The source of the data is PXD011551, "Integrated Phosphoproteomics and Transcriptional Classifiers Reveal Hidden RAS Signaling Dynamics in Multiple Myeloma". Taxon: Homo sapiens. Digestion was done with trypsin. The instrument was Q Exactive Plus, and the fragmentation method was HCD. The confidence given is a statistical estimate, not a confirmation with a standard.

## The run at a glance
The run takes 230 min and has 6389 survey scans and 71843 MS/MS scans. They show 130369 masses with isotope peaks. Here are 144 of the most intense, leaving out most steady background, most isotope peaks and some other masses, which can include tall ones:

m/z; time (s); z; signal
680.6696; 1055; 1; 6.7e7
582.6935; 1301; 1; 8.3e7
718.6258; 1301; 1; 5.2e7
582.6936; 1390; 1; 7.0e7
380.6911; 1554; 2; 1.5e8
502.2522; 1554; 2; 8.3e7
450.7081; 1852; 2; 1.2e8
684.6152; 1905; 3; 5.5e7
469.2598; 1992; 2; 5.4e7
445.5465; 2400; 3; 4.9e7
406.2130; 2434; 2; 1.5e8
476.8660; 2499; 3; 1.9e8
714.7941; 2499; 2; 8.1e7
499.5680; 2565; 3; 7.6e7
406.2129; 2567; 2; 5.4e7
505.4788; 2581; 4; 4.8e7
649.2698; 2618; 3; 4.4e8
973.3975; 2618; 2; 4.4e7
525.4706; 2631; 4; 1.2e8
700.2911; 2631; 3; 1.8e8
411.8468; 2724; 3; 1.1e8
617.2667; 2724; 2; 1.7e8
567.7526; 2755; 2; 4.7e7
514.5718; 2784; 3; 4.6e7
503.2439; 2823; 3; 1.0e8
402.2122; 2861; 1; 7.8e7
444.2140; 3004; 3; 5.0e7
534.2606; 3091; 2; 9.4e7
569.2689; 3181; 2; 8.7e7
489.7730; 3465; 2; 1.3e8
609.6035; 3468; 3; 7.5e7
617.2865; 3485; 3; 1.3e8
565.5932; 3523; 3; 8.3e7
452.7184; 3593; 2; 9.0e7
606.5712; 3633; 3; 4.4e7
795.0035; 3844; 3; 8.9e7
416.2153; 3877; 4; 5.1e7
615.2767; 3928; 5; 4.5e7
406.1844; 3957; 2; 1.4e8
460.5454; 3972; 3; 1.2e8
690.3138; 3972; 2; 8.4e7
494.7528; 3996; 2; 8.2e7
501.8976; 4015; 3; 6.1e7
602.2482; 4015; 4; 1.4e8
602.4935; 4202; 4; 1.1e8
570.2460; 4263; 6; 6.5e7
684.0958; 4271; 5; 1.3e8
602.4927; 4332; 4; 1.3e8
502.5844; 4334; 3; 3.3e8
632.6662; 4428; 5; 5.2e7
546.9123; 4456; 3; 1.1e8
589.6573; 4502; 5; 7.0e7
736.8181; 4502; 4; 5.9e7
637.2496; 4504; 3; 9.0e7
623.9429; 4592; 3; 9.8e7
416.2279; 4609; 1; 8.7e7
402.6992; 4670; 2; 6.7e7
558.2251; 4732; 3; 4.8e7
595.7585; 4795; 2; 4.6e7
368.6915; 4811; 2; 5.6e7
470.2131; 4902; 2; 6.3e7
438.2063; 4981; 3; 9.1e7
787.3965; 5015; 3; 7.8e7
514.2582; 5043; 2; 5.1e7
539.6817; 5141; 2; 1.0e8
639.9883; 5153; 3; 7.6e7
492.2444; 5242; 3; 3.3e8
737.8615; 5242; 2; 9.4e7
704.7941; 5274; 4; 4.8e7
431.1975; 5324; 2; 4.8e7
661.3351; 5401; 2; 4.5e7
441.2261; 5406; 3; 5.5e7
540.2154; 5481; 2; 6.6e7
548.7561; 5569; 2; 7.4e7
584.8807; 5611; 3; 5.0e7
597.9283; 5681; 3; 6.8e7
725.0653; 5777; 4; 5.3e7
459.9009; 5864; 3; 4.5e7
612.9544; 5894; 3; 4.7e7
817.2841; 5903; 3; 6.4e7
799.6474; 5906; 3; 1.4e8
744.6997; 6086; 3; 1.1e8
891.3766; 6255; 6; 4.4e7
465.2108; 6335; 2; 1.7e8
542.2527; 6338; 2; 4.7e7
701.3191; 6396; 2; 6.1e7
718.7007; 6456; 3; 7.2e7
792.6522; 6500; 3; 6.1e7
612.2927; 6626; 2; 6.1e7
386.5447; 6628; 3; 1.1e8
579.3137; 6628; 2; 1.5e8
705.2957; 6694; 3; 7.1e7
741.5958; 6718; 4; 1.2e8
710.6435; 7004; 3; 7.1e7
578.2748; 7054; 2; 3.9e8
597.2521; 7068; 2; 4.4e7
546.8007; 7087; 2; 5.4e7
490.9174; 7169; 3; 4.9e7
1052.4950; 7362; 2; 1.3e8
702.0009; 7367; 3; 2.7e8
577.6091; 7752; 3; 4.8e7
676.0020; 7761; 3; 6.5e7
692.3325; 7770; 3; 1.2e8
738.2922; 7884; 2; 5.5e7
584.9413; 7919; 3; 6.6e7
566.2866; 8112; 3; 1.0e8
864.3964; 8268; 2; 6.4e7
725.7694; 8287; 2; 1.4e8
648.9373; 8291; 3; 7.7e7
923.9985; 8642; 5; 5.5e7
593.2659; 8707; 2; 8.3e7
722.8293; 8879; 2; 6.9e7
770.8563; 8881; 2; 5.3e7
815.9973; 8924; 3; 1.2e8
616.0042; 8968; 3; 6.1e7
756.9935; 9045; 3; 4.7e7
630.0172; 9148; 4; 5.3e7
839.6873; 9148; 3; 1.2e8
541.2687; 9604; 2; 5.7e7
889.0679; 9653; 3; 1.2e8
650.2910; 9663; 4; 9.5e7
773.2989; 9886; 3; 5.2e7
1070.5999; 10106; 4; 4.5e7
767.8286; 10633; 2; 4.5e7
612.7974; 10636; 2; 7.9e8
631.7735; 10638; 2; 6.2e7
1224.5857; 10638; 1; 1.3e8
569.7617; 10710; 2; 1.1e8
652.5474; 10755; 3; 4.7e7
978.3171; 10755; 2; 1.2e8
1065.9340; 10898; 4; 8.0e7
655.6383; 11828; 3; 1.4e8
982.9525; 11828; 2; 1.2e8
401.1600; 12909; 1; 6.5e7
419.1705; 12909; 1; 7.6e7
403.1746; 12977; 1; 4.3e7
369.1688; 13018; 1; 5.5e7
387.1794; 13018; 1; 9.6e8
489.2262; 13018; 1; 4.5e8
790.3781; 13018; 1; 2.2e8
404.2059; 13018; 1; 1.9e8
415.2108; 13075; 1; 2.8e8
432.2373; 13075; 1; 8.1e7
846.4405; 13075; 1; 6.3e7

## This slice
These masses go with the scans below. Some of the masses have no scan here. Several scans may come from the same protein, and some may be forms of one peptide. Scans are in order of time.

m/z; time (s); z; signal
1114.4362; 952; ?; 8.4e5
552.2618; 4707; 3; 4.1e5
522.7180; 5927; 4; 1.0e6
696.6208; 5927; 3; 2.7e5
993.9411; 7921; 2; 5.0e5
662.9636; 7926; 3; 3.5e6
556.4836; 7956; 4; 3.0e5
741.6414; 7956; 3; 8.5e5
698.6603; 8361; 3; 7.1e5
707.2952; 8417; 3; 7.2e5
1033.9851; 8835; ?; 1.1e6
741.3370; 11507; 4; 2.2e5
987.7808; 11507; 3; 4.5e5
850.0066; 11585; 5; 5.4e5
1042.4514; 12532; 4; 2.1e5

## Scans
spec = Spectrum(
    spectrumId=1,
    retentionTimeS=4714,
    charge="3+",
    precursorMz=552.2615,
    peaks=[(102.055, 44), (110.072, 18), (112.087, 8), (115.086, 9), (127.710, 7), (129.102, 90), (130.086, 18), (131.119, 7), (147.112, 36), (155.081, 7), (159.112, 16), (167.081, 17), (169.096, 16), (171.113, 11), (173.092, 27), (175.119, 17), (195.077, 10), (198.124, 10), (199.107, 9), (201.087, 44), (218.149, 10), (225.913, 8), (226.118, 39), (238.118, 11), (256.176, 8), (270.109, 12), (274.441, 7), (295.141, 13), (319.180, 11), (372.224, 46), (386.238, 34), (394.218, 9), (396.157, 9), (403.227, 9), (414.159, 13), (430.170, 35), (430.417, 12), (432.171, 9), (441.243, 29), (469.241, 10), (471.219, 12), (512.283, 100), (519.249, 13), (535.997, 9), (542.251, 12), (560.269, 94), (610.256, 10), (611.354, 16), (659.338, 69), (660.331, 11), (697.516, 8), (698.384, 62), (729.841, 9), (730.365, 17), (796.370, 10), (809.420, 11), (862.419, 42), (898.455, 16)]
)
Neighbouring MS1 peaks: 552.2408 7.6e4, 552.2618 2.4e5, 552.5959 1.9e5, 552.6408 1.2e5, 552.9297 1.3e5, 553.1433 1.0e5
Assignments: none
ID: not identified

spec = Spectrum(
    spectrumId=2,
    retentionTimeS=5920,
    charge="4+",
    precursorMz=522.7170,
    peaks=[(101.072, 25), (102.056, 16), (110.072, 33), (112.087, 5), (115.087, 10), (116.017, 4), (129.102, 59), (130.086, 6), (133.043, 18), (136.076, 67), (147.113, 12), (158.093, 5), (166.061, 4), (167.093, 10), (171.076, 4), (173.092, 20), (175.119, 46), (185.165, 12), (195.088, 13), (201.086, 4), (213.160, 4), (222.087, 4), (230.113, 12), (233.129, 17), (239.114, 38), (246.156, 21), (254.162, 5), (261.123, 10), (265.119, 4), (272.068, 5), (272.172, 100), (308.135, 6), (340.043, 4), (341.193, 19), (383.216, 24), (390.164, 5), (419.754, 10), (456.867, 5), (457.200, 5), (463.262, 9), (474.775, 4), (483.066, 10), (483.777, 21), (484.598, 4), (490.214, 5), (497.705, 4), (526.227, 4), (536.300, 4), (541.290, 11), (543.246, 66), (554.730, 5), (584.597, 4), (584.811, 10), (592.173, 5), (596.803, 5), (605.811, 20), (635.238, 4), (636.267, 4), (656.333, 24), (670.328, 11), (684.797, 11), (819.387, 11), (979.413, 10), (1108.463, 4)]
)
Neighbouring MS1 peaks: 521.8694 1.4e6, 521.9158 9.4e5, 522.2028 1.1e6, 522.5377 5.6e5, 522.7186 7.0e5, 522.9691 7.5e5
Assignments: 102.056 -> imm. E; 110.072 -> imm. H; 112.087 -> imm. R-NH3; 133.043 -> imm. C(cam); 136.076 -> imm. Y; 158.093 -> y1-NH3; 175.119 -> y1; 233.129 -> int. PY-CO; 239.114 -> b2; 246.156 -> y2; 261.123 -> int. PY; 308.135 -> b3-H3PO4; 383.216 -> y3; 390.164 -> int. PYE; 456.867 -> y10^3+; 457.200 -> y10^3+ M+1; 490.214 -> y7^2+; 526.227 -> y4-NH3; 543.246 -> y4; 554.730 -> y8^2+; 592.173 -> b5; 635.238 -> b10^2+; 636.267 -> y9^2+; 656.333 -> y5; 684.797 -> y10^2+; 819.387 -> y6; 979.413 -> y7; 1108.463 -> y8
ID: THS[Phospho]GEKPYEC[Carbamidomethyl]YIC[Carbamidomethyl]HAR 99%
Source protein: Transcriptional repressor CTCF (CTCF, P49711)

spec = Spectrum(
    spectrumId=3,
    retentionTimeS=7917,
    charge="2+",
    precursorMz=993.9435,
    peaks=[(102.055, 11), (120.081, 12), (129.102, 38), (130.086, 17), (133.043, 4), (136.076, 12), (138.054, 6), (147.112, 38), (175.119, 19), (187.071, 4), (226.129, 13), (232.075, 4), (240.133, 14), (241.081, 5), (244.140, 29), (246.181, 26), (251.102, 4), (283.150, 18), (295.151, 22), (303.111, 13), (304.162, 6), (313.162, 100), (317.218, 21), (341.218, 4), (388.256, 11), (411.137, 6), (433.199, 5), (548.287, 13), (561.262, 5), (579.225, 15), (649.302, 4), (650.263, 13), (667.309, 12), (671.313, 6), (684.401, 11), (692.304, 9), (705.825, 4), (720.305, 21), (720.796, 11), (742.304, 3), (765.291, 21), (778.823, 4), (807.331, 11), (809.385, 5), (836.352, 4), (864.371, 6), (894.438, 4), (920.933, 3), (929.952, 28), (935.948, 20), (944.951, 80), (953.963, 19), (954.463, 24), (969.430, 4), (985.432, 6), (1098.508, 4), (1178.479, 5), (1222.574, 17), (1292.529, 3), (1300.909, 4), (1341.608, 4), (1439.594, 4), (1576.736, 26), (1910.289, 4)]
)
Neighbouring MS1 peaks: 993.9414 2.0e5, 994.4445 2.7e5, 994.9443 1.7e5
Assignments: 102.055 -> imm. E; 120.081 -> imm. F; 129.102 -> y1-H2O; 130.086 -> y1-NH3; 133.043 -> imm. C(cam); 147.112 -> y1; 187.071 -> int. AD; 226.129 -> b2-H2O; 232.075 -> int. C[Carbamidomethyl]A; 240.133 -> int. PAA; 244.140 -> b2; 246.181 -> y2; 303.111 -> int. C[Carbamidomethyl]AA; 313.162 -> b3-H3PO4; 317.218 -> y3; 388.256 -> y4; 411.137 -> b3; 548.287 -> y5; 579.225 -> b5; 650.263 -> b6; 667.309 -> b7-H3PO4; 671.313 -> b13-H3PO4^2+; 720.305 -> b13^2+; 765.291 -> b7; 809.385 -> y7; 864.371 -> b8; 894.438 -> b9-H3PO4; 944.951 -> precursor-H3PO4^2+; 985.432 -> precursor-NH3^2+; 1178.479 -> b11; 1222.574 -> y11; 1292.529 -> b12; 1341.608 -> b13-H3PO4; 1439.594 -> b13; 1576.736 -> y15
ID: RSS[Phospho]PAADVQGENFC[Carbamidomethyl]AAVK 85%; alternatively RS[Phospho]SPAADVQGENFC[Carbamidomethyl]AAVK 10%
These differ only in where the modification sits.
Source protein: Leukocyte immunoglobulin-like receptor subfamily B member 4 (LILRB4, Q8NHJ6)

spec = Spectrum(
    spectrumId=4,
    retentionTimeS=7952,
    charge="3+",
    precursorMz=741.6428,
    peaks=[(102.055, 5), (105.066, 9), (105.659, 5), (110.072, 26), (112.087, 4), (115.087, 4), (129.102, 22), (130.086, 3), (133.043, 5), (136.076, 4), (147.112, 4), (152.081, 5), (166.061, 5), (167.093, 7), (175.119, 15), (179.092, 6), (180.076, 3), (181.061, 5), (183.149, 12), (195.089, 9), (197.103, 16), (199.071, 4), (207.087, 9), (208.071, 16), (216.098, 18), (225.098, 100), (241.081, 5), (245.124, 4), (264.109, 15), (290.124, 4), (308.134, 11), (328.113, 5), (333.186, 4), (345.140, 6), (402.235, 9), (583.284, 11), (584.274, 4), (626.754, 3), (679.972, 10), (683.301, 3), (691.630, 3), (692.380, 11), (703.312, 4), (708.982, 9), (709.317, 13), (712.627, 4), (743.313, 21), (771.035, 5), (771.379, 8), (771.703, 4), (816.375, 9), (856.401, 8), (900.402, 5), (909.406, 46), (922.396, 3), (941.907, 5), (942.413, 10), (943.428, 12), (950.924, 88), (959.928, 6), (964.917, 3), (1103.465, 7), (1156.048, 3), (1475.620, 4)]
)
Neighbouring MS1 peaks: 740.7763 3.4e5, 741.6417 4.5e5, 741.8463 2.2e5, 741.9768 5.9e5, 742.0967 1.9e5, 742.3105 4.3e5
Assignments: 102.055 -> imm. E; 110.072 -> imm. H; 112.087 -> imm. R-NH3; 133.043 -> imm. C(cam); 136.076 -> imm. Y; 175.119 -> y1; 197.103 -> a2; 207.087 -> b2-H2O; 225.098 -> b2; 245.124 -> y2-NH3; 308.134 -> b3-H3PO4; 333.186 -> y3; 583.284 -> y5; 708.982 -> precursor-H3PO4^3+; 709.317 -> precursor-H3PO4^3+ M+1; 712.627 -> y17^3+; 743.313 -> y6; 816.375 -> y13^2+; 856.401 -> y7; 900.402 -> y15-H2O^2+; 909.406 -> y15^2+; 943.428 -> y8; 950.924 -> y16-H3PO4^2+; 1103.465 -> y9
ID: SHT[Phospho]GERPFQC[Carbamidomethyl]SLC[Carbamidomethyl]SYASR 98%
Source protein: Transcriptional repressor CTCF (CTCF, P49711)

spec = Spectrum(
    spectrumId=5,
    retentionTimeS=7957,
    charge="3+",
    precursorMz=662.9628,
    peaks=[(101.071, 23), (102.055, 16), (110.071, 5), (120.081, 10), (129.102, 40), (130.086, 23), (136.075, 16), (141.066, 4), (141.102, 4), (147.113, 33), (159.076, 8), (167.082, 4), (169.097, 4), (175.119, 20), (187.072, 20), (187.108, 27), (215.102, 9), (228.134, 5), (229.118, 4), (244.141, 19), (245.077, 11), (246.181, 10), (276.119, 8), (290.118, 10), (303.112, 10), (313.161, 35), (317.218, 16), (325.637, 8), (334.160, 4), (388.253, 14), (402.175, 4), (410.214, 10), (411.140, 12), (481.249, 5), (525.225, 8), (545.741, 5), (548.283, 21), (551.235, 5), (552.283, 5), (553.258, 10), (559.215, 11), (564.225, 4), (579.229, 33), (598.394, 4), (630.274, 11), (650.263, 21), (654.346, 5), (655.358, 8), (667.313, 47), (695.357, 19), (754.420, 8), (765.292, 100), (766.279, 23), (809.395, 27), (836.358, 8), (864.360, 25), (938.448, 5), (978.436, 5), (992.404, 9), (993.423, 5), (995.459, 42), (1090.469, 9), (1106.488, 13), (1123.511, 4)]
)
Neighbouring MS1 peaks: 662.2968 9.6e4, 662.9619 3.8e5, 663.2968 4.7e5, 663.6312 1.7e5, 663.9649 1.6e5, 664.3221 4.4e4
The same neutral mass as scan 3, in a different charge state. Recurring here: scan 3's b7, b8, y1, y2, y3, y4, y5 and y7.
Assignments: 101.071 -> imm. Q; 102.055 -> imm. E; 120.081 -> imm. F; 129.102 -> y1-H2O; 130.086 -> y1-NH3; 141.102 -> int. PA-CO; 147.113 -> y1; 159.076 -> int. AD-CO; 169.097 -> int. PA; 187.072 -> int. AD; 187.108 -> int. DV-CO; 215.102 -> int. DV; 228.134 -> int. VQ; 244.141 -> b2; 246.181 -> y2; 290.118 -> b5^2+; 303.112 -> int. C[Carbamidomethyl]AA; 313.161 -> b3-H3PO4; 317.218 -> y3; 325.637 -> b6^2+; 334.160 -> b7-H3PO4^2+; 388.253 -> y4; 410.214 -> b4-H3PO4; 411.140 -> b3; 481.249 -> b5-H3PO4; 525.225 -> b10^2+; 548.283 -> y5; 551.235 -> a5; 552.283 -> b6-H3PO4; 553.258 -> y10-H2O^2+; 579.229 -> b5; 650.263 -> b6; 667.313 -> b7-H3PO4; 695.357 -> y6; 765.292 -> b7; 809.395 -> y7; 864.360 -> b8; 938.448 -> y8; 978.436 -> y9-NH3; 992.404 -> b9; 995.459 -> y9; 1106.488 -> y10-NH3; 1123.511 -> y10
ID: RSS[Phospho]PAADVQGENFC[Carbamidomethyl]AAVK 95%; alternatively RS[Phospho]SPAADVQGENFC[Carbamidomethyl]AAVK 5%
These differ only in where the modification sits.
Source protein: Leukocyte immunoglobulin-like receptor subfamily B member 4 (LILRB4, Q8NHJ6)

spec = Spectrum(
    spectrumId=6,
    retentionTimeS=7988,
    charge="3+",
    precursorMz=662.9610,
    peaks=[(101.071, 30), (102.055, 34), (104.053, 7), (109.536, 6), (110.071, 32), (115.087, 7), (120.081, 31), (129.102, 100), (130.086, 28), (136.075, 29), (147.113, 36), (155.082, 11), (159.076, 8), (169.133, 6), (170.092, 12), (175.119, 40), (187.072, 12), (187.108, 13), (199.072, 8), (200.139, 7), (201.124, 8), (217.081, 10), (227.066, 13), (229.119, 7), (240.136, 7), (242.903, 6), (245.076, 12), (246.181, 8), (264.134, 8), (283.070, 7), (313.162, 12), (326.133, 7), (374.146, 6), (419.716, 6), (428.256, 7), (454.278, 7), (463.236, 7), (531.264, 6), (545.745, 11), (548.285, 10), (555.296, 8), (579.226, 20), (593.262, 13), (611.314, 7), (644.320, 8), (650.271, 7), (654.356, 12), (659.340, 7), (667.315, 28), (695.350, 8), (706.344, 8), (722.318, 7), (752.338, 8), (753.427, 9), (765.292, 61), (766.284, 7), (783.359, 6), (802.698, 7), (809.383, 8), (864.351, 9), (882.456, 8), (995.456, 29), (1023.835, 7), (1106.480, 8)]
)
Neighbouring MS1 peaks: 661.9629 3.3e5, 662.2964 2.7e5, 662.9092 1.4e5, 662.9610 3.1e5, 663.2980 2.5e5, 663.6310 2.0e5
Same precursor as scan 5. Shared peaks include that scan's b7, b8, y1, y2, y5, y6, y7 and y9.
Assignments: 101.071 -> imm. Q; 102.055 -> imm. E; 120.081 -> imm. F; 129.102 -> y1-H2O; 130.086 -> y1-NH3; 147.113 -> y1; 246.181 -> y2; 313.162 -> b3-H3PO4; 374.146 -> b7-H2O^2+; 531.264 -> y5-NH3; 548.285 -> y5; 579.226 -> b5; 650.271 -> b6; 667.315 -> b7-H3PO4; 695.350 -> y6; 765.292 -> b7; 809.383 -> y7; 864.351 -> b8; 995.456 -> y9; 1106.480 -> y10-NH3
ID: RSS[Phospho]PAADVQGENFC[Carbamidomethyl]AAVK 80%; alternatively RS[Phospho]SPAADVQGENFC[Carbamidomethyl]AAVK 20%
These differ only in where the modification sits.
Source protein: Leukocyte immunoglobulin-like receptor subfamily B member 4 (LILRB4, Q8NHJ6)

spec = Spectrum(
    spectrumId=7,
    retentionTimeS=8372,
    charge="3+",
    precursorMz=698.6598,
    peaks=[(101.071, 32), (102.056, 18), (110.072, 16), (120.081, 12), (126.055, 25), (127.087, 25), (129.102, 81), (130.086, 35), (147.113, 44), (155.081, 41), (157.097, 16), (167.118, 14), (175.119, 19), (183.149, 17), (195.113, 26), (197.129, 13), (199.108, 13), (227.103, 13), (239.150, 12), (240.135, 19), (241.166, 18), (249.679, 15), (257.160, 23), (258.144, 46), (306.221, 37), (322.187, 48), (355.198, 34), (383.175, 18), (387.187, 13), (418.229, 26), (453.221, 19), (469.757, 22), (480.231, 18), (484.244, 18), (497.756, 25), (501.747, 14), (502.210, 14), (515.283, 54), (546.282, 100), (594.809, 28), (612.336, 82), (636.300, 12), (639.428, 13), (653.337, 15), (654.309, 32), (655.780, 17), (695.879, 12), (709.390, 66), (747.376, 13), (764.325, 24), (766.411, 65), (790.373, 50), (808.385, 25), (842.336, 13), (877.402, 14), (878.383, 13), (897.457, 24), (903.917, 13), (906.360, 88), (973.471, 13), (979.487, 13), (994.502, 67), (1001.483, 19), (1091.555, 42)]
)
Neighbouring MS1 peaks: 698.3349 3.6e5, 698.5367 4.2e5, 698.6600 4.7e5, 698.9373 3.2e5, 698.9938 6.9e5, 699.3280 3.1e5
Assignments: 102.056 -> imm. E; 127.087 -> int. PG-CO; 129.102 -> y1-H2O; 130.086 -> y1-NH3; 147.113 -> y1; 155.081 -> int. PG; 167.118 -> int. PP-CO; 195.113 -> int. PP; 197.129 -> b2; 258.144 -> y5^2+; 355.198 -> b4; 383.175 -> int. PPMG; 418.229 -> y4; 480.231 -> int. PPPMG; 484.244 -> b5; 497.756 -> y10^2+; 515.283 -> y5; 546.282 -> y11^2+; 594.809 -> y12^2+; 612.336 -> y6; 654.309 -> b7-H3PO4; 709.390 -> y7; 766.411 -> y8; 808.385 -> b9-H3PO4; 897.457 -> y9; 906.360 -> b9; 994.502 -> y10; 1091.555 -> y11
ID: VPASETS[Phospho]PGPPPMGPPPPSSK 80%; alternatively VPASET[Phospho]SPGPPPMGPPPPSSK 10%; alternatively VPAS[Phospho]ETSPGPPPMGPPPPSSK 5%
These differ only in where the modification sits.
Source protein: Steroid receptor RNA activator 1 (SRA1, Q9HD15)

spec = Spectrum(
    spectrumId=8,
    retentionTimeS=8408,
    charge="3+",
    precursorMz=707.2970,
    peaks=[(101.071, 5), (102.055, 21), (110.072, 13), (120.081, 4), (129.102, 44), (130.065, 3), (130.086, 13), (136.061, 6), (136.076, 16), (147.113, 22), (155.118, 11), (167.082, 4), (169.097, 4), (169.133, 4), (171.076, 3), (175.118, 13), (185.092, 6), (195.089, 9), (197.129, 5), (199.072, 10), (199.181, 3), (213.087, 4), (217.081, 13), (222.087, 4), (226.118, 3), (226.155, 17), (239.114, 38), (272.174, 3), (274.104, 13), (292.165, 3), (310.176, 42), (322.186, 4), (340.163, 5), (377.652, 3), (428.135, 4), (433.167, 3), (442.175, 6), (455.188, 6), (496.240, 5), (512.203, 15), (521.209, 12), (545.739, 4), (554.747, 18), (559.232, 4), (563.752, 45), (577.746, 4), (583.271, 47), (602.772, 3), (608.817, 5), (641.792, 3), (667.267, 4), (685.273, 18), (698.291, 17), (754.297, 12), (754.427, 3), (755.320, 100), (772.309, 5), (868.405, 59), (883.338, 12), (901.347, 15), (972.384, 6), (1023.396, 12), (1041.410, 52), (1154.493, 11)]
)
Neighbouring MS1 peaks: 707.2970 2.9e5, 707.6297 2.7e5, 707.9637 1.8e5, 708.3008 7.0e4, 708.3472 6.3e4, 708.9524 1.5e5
Assignments: 102.055 -> imm. E; 110.072 -> imm. H; 129.102 -> y1-H2O; 130.086 -> y1-NH3; 136.076 -> imm. Y; 147.113 -> y1; 199.072 -> int. TD-H2O; 217.081 -> int. TD; 239.114 -> b2; 274.104 -> int. SGE; 292.165 -> y2-H2O; 310.176 -> y2; 340.163 -> b3; 377.652 -> b7-H2O^2+; 442.175 -> b8-H2O^2+; 455.188 -> b4; 496.240 -> y4; 521.209 -> b10-H3PO4^2+; 577.746 -> b11-H3PO4^2+; 583.271 -> y5; 667.267 -> b6-H2O; 685.273 -> b6; 698.291 -> y6; 754.297 -> b7-H2O; 755.320 -> y7; 772.309 -> b7; 868.405 -> y8; 883.338 -> b8-H2O; 901.347 -> b8; 972.384 -> b9; 1041.410 -> b10-H3PO4; 1154.493 -> b11-H3PO4
ID: THTDTESEAS[Phospho]ILGDSGEYK 98%
Source protein: Peptidyl-tRNA hydrolase 2, mitochondrial (PTRH2, Q9Y3E5)

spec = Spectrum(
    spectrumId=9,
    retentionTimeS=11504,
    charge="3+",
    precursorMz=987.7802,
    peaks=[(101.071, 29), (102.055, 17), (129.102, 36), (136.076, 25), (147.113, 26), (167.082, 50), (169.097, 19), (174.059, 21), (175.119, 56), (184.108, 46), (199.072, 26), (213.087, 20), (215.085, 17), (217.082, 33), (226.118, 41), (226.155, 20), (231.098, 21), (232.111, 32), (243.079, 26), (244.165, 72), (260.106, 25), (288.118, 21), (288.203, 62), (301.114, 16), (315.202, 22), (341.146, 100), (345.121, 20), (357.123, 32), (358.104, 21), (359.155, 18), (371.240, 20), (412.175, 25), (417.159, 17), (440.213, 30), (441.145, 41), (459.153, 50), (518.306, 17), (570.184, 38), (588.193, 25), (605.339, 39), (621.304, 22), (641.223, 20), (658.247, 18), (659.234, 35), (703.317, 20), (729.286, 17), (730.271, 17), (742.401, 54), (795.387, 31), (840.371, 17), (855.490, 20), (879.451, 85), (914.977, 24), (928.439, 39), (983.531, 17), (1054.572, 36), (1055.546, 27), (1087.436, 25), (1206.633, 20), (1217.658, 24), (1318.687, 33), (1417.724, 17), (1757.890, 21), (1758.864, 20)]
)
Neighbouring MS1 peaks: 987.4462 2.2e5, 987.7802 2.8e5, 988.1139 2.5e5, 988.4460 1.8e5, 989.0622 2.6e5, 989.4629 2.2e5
Assignments: 101.071 -> a1; 102.055 -> imm. E; 136.076 -> imm. Y; 169.097 -> int. AP; 175.119 -> y1; 199.072 -> int. DT-H2O; 213.087 -> int. TE-H2O; 217.082 -> int. DT; 226.118 -> int. PQ; 231.098 -> int. TE; 232.111 -> a2; 243.079 -> b2-NH3; 260.106 -> b2; 288.118 -> int. ASE; 288.203 -> y2; 341.146 -> int. PQD; 357.123 -> b3-H2O; 358.104 -> b3-NH3; 359.155 -> int. AASE; 371.240 -> y3-H3PO4; 412.175 -> y6-NH3^2+; 417.159 -> int. DTEA; 440.213 -> int. PQDV; 459.153 -> b4-NH3; 518.306 -> y4-H3PO4; 588.193 -> b5-NH3; 605.339 -> y5-H3PO4; 658.247 -> b6-H2O; 659.234 -> b6-NH3; 703.317 -> y5; 729.286 -> b7-H2O; 730.271 -> b7-NH3; 742.401 -> y6-H3PO4; 840.371 -> y6; 855.490 -> y7-H3PO4; 879.451 -> y15-H3PO4^2+; 914.977 -> y16-H3PO4^2+; 928.439 -> y15^2+; 983.531 -> y8-H3PO4; 1054.572 -> y9-H3PO4; 1087.436 -> b11-H2O; 1318.687 -> y11-H3PO4; 1757.890 -> y15-H3PO4
ID: QMDTEAAASEAPQDVTYAQLHSFT[Phospho]LR picked at isotope +1 98%
Source protein: Leukocyte immunoglobulin-like receptor subfamily B member 4 (LILRB4, Q8NHJ6)

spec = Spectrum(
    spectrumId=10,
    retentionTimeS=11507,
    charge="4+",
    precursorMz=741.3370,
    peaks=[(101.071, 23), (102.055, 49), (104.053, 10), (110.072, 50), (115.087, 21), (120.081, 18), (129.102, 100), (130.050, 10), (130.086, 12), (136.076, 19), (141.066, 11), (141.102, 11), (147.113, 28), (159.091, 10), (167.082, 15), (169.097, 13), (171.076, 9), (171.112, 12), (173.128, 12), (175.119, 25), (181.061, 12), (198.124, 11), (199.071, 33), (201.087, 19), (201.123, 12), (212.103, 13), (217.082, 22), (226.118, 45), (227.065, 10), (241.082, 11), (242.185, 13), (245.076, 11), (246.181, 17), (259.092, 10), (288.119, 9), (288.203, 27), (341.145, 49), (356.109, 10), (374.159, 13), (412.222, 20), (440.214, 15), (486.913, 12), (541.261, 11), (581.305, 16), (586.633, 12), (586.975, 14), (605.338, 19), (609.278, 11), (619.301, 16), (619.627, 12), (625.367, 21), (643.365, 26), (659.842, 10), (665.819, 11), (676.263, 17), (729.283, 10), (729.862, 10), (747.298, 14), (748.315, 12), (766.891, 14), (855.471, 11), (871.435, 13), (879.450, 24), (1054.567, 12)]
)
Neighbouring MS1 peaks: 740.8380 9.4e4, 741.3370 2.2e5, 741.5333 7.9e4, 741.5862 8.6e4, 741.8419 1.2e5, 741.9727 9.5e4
Assignments: 101.071 -> a1; 102.055 -> imm. E; 104.053 -> imm. M; 110.072 -> imm. H; 120.081 -> imm. F; 136.076 -> imm. Y; 175.119 -> y1; 288.119 -> int. ASE; 288.203 -> y2; 341.145 -> int. PQD; 440.214 -> int. PQDV; 541.261 -> y8^2+; 605.338 -> y5-H3PO4; 619.301 -> y15^3+; 659.842 -> y11-H3PO4^2+; 676.263 -> b6; 729.283 -> b7-H2O; 747.298 -> b7; 766.891 -> y13-H3PO4^2+; 879.450 -> y15-H3PO4^2+
ID: QMDTEAAASEAPQDVTYAQLHS[Phospho]FTLR picked at isotope +2 50%; alternatively QMDTEAAASEAPQDVTYAQLHSFT[Phospho]LR picked at isotope +2 40%
These differ only in where the modification sits.
Source protein: Leukocyte immunoglobulin-like receptor subfamily B member 4 (LILRB4, Q8NHJ6)

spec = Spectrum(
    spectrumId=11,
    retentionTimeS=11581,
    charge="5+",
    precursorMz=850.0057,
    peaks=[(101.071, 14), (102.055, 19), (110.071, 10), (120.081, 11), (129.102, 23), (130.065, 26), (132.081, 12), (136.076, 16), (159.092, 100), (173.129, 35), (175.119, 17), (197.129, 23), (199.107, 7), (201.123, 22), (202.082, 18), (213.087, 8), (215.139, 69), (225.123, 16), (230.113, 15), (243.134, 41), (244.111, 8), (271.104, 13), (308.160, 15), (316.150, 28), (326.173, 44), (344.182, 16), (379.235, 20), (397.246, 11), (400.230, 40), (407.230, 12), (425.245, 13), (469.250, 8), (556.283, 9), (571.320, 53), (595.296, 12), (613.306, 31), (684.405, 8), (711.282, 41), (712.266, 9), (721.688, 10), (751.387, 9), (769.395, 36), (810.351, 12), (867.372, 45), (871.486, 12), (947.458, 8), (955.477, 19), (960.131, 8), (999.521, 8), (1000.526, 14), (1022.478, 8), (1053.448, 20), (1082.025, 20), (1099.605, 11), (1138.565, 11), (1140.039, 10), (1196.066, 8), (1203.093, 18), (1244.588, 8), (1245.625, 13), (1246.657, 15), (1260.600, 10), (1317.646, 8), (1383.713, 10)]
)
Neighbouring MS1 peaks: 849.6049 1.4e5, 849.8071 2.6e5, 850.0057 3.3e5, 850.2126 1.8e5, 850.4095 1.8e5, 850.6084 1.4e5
Assignments: 101.071 -> imm. Q; 102.055 -> a1; 110.071 -> imm. H; 159.092 -> imm. W; 173.129 -> int. TV-CO; 175.119 -> y1; 199.107 -> int. PT; 201.123 -> int. TV; 213.087 -> int. DP; 215.139 -> a2; 225.123 -> b2-H2O; 230.113 -> int. TQ; 243.134 -> b2; 316.150 -> int. TVD; 326.173 -> b3-H2O; 344.182 -> b3; 400.230 -> y3; 469.250 -> y4-H3PO4; 556.283 -> y5-H3PO4; 613.306 -> y6-H3PO4; 711.282 -> y6; 769.395 -> y8-H3PO4; 810.351 -> y7; 867.372 -> y8; 955.477 -> b10; 1053.448 -> y9; 1245.625 -> b23^2+
ID: ELTVDPTAAGDVRPIMHHPPNQIDDLETQWGVGSS[Phospho]PQR picked at isotope +2 80%
Source protein: Kinesin-like protein KIF2A (KIF2A, O00139), if the peptide is right

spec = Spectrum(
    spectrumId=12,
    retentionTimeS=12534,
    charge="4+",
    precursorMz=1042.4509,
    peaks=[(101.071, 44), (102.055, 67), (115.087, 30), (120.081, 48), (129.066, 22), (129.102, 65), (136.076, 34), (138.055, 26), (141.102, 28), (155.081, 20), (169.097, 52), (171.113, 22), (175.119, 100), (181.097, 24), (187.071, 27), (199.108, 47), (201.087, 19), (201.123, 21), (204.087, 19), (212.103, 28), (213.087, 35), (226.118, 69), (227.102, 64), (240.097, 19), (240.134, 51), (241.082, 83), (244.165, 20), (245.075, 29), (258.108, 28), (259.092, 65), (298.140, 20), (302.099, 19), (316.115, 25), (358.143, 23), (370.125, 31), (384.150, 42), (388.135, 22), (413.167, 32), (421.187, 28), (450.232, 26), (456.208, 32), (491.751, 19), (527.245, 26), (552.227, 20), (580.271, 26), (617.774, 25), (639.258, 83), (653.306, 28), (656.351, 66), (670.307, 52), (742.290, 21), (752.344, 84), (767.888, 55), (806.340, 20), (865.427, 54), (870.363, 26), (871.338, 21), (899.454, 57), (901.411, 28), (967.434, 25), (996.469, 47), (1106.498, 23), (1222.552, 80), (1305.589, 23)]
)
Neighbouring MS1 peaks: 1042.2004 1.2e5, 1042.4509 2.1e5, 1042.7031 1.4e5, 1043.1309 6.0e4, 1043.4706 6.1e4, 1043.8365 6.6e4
Assignments: 101.071 -> imm. Q; 102.055 -> imm. E; 169.097 -> b3-H2O^2+; 175.119 -> y1; 227.102 -> b4-NH3^2+; 240.097 -> int. AEG-H2O; 240.134 -> b2-H2O; 258.108 -> int. AEG; 298.140 -> int. AEP; 316.115 -> int. DAE; 358.143 -> int. PEM; 370.125 -> int. EEE-H2O; 384.150 -> int. PNGD; 388.135 -> int. EEE; 413.167 -> int. EPDA; 421.187 -> y3; 456.208 -> int. PAATD; 527.245 -> int. PAATDA; 552.227 -> y4; 639.258 -> y5; 653.306 -> y11-H3PO4^2+; 670.307 -> b6; 752.344 -> y6; 806.340 -> b15^2+; 865.427 -> y7; 870.363 -> b16^2+; 901.411 -> y16-H3PO4^2+; 967.434 -> b9; 996.469 -> y8; 1222.552 -> y10; 1305.589 -> y11-H3PO4
ID: KEPDAEPAEGEEEEAQPAATDAPNGDLT[Phospho]PEMILSMMDR picked at isotope +2 90%
Source protein: Transcriptional repressor CTCF (CTCF, P49711)

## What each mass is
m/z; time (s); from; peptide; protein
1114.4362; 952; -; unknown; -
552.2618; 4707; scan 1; unknown; -
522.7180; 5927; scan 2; THS[Phospho]GEKPYEC[Carbamidomethyl]YIC[Carbamidomethyl]HAR; CTCF
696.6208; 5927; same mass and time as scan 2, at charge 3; THS[Phospho]GEKPYEC[Carbamidomethyl]YIC[Carbamidomethyl]HAR; CTCF
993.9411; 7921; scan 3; RSS[Phospho]PAADVQGENFC[Carbamidomethyl]AAVK (site uncertain); LILRB4
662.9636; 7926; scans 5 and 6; RSS[Phospho]PAADVQGENFC[Carbamidomethyl]AAVK (site uncertain); LILRB4
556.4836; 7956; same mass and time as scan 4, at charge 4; SHT[Phospho]GERPFQC[Carbamidomethyl]SLC[Carbamidomethyl]SYASR; CTCF
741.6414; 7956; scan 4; SHT[Phospho]GERPFQC[Carbamidomethyl]SLC[Carbamidomethyl]SYASR; CTCF
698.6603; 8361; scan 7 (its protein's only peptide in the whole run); VPASETS[Phospho]PGPPPMGPPPPSSK (site uncertain); SRA1 (rests on one peptide)
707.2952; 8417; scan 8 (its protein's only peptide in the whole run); THTDTESEAS[Phospho]ILGDSGEYK; PTRH2 (rests on one peptide)
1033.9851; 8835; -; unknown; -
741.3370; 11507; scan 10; QMDTEAAASEAPQDVTYAQLHS[Phospho]FTLR picked at isotope +2 (site uncertain); LILRB4
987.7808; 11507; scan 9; QMDTEAAASEAPQDVTYAQLHSFT[Phospho]LR picked at isotope +1; LILRB4
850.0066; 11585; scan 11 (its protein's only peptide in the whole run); ELTVDPTAAGDVRPIMHHPPNQIDDLETQWGVGSS[Phospho]PQR picked at isotope +2 (uncertain); KIF2A, if the peptide is right (rests on one peptide)
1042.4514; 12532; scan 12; KEPDAEPAEGEEEEAQPAATDAPNGDLT[Phospho]PEMILSMMDR picked at isotope +2; CTCF

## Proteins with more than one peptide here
- Scans 2, 4 and 12: 3 peptides of Transcriptional repressor CTCF (CTCF, P49711). These scans cover residues 372-389, 400-415 and 690-727 of its 727 residues.
- Scans 3, 5, 6, 9 and 10: 2 peptides of Leukocyte immunoglobulin-like receptor subfamily B member 4 (LILRB4, Q8NHJ6). These scans cover residues 317-334 and 396-421 of its 448 residues.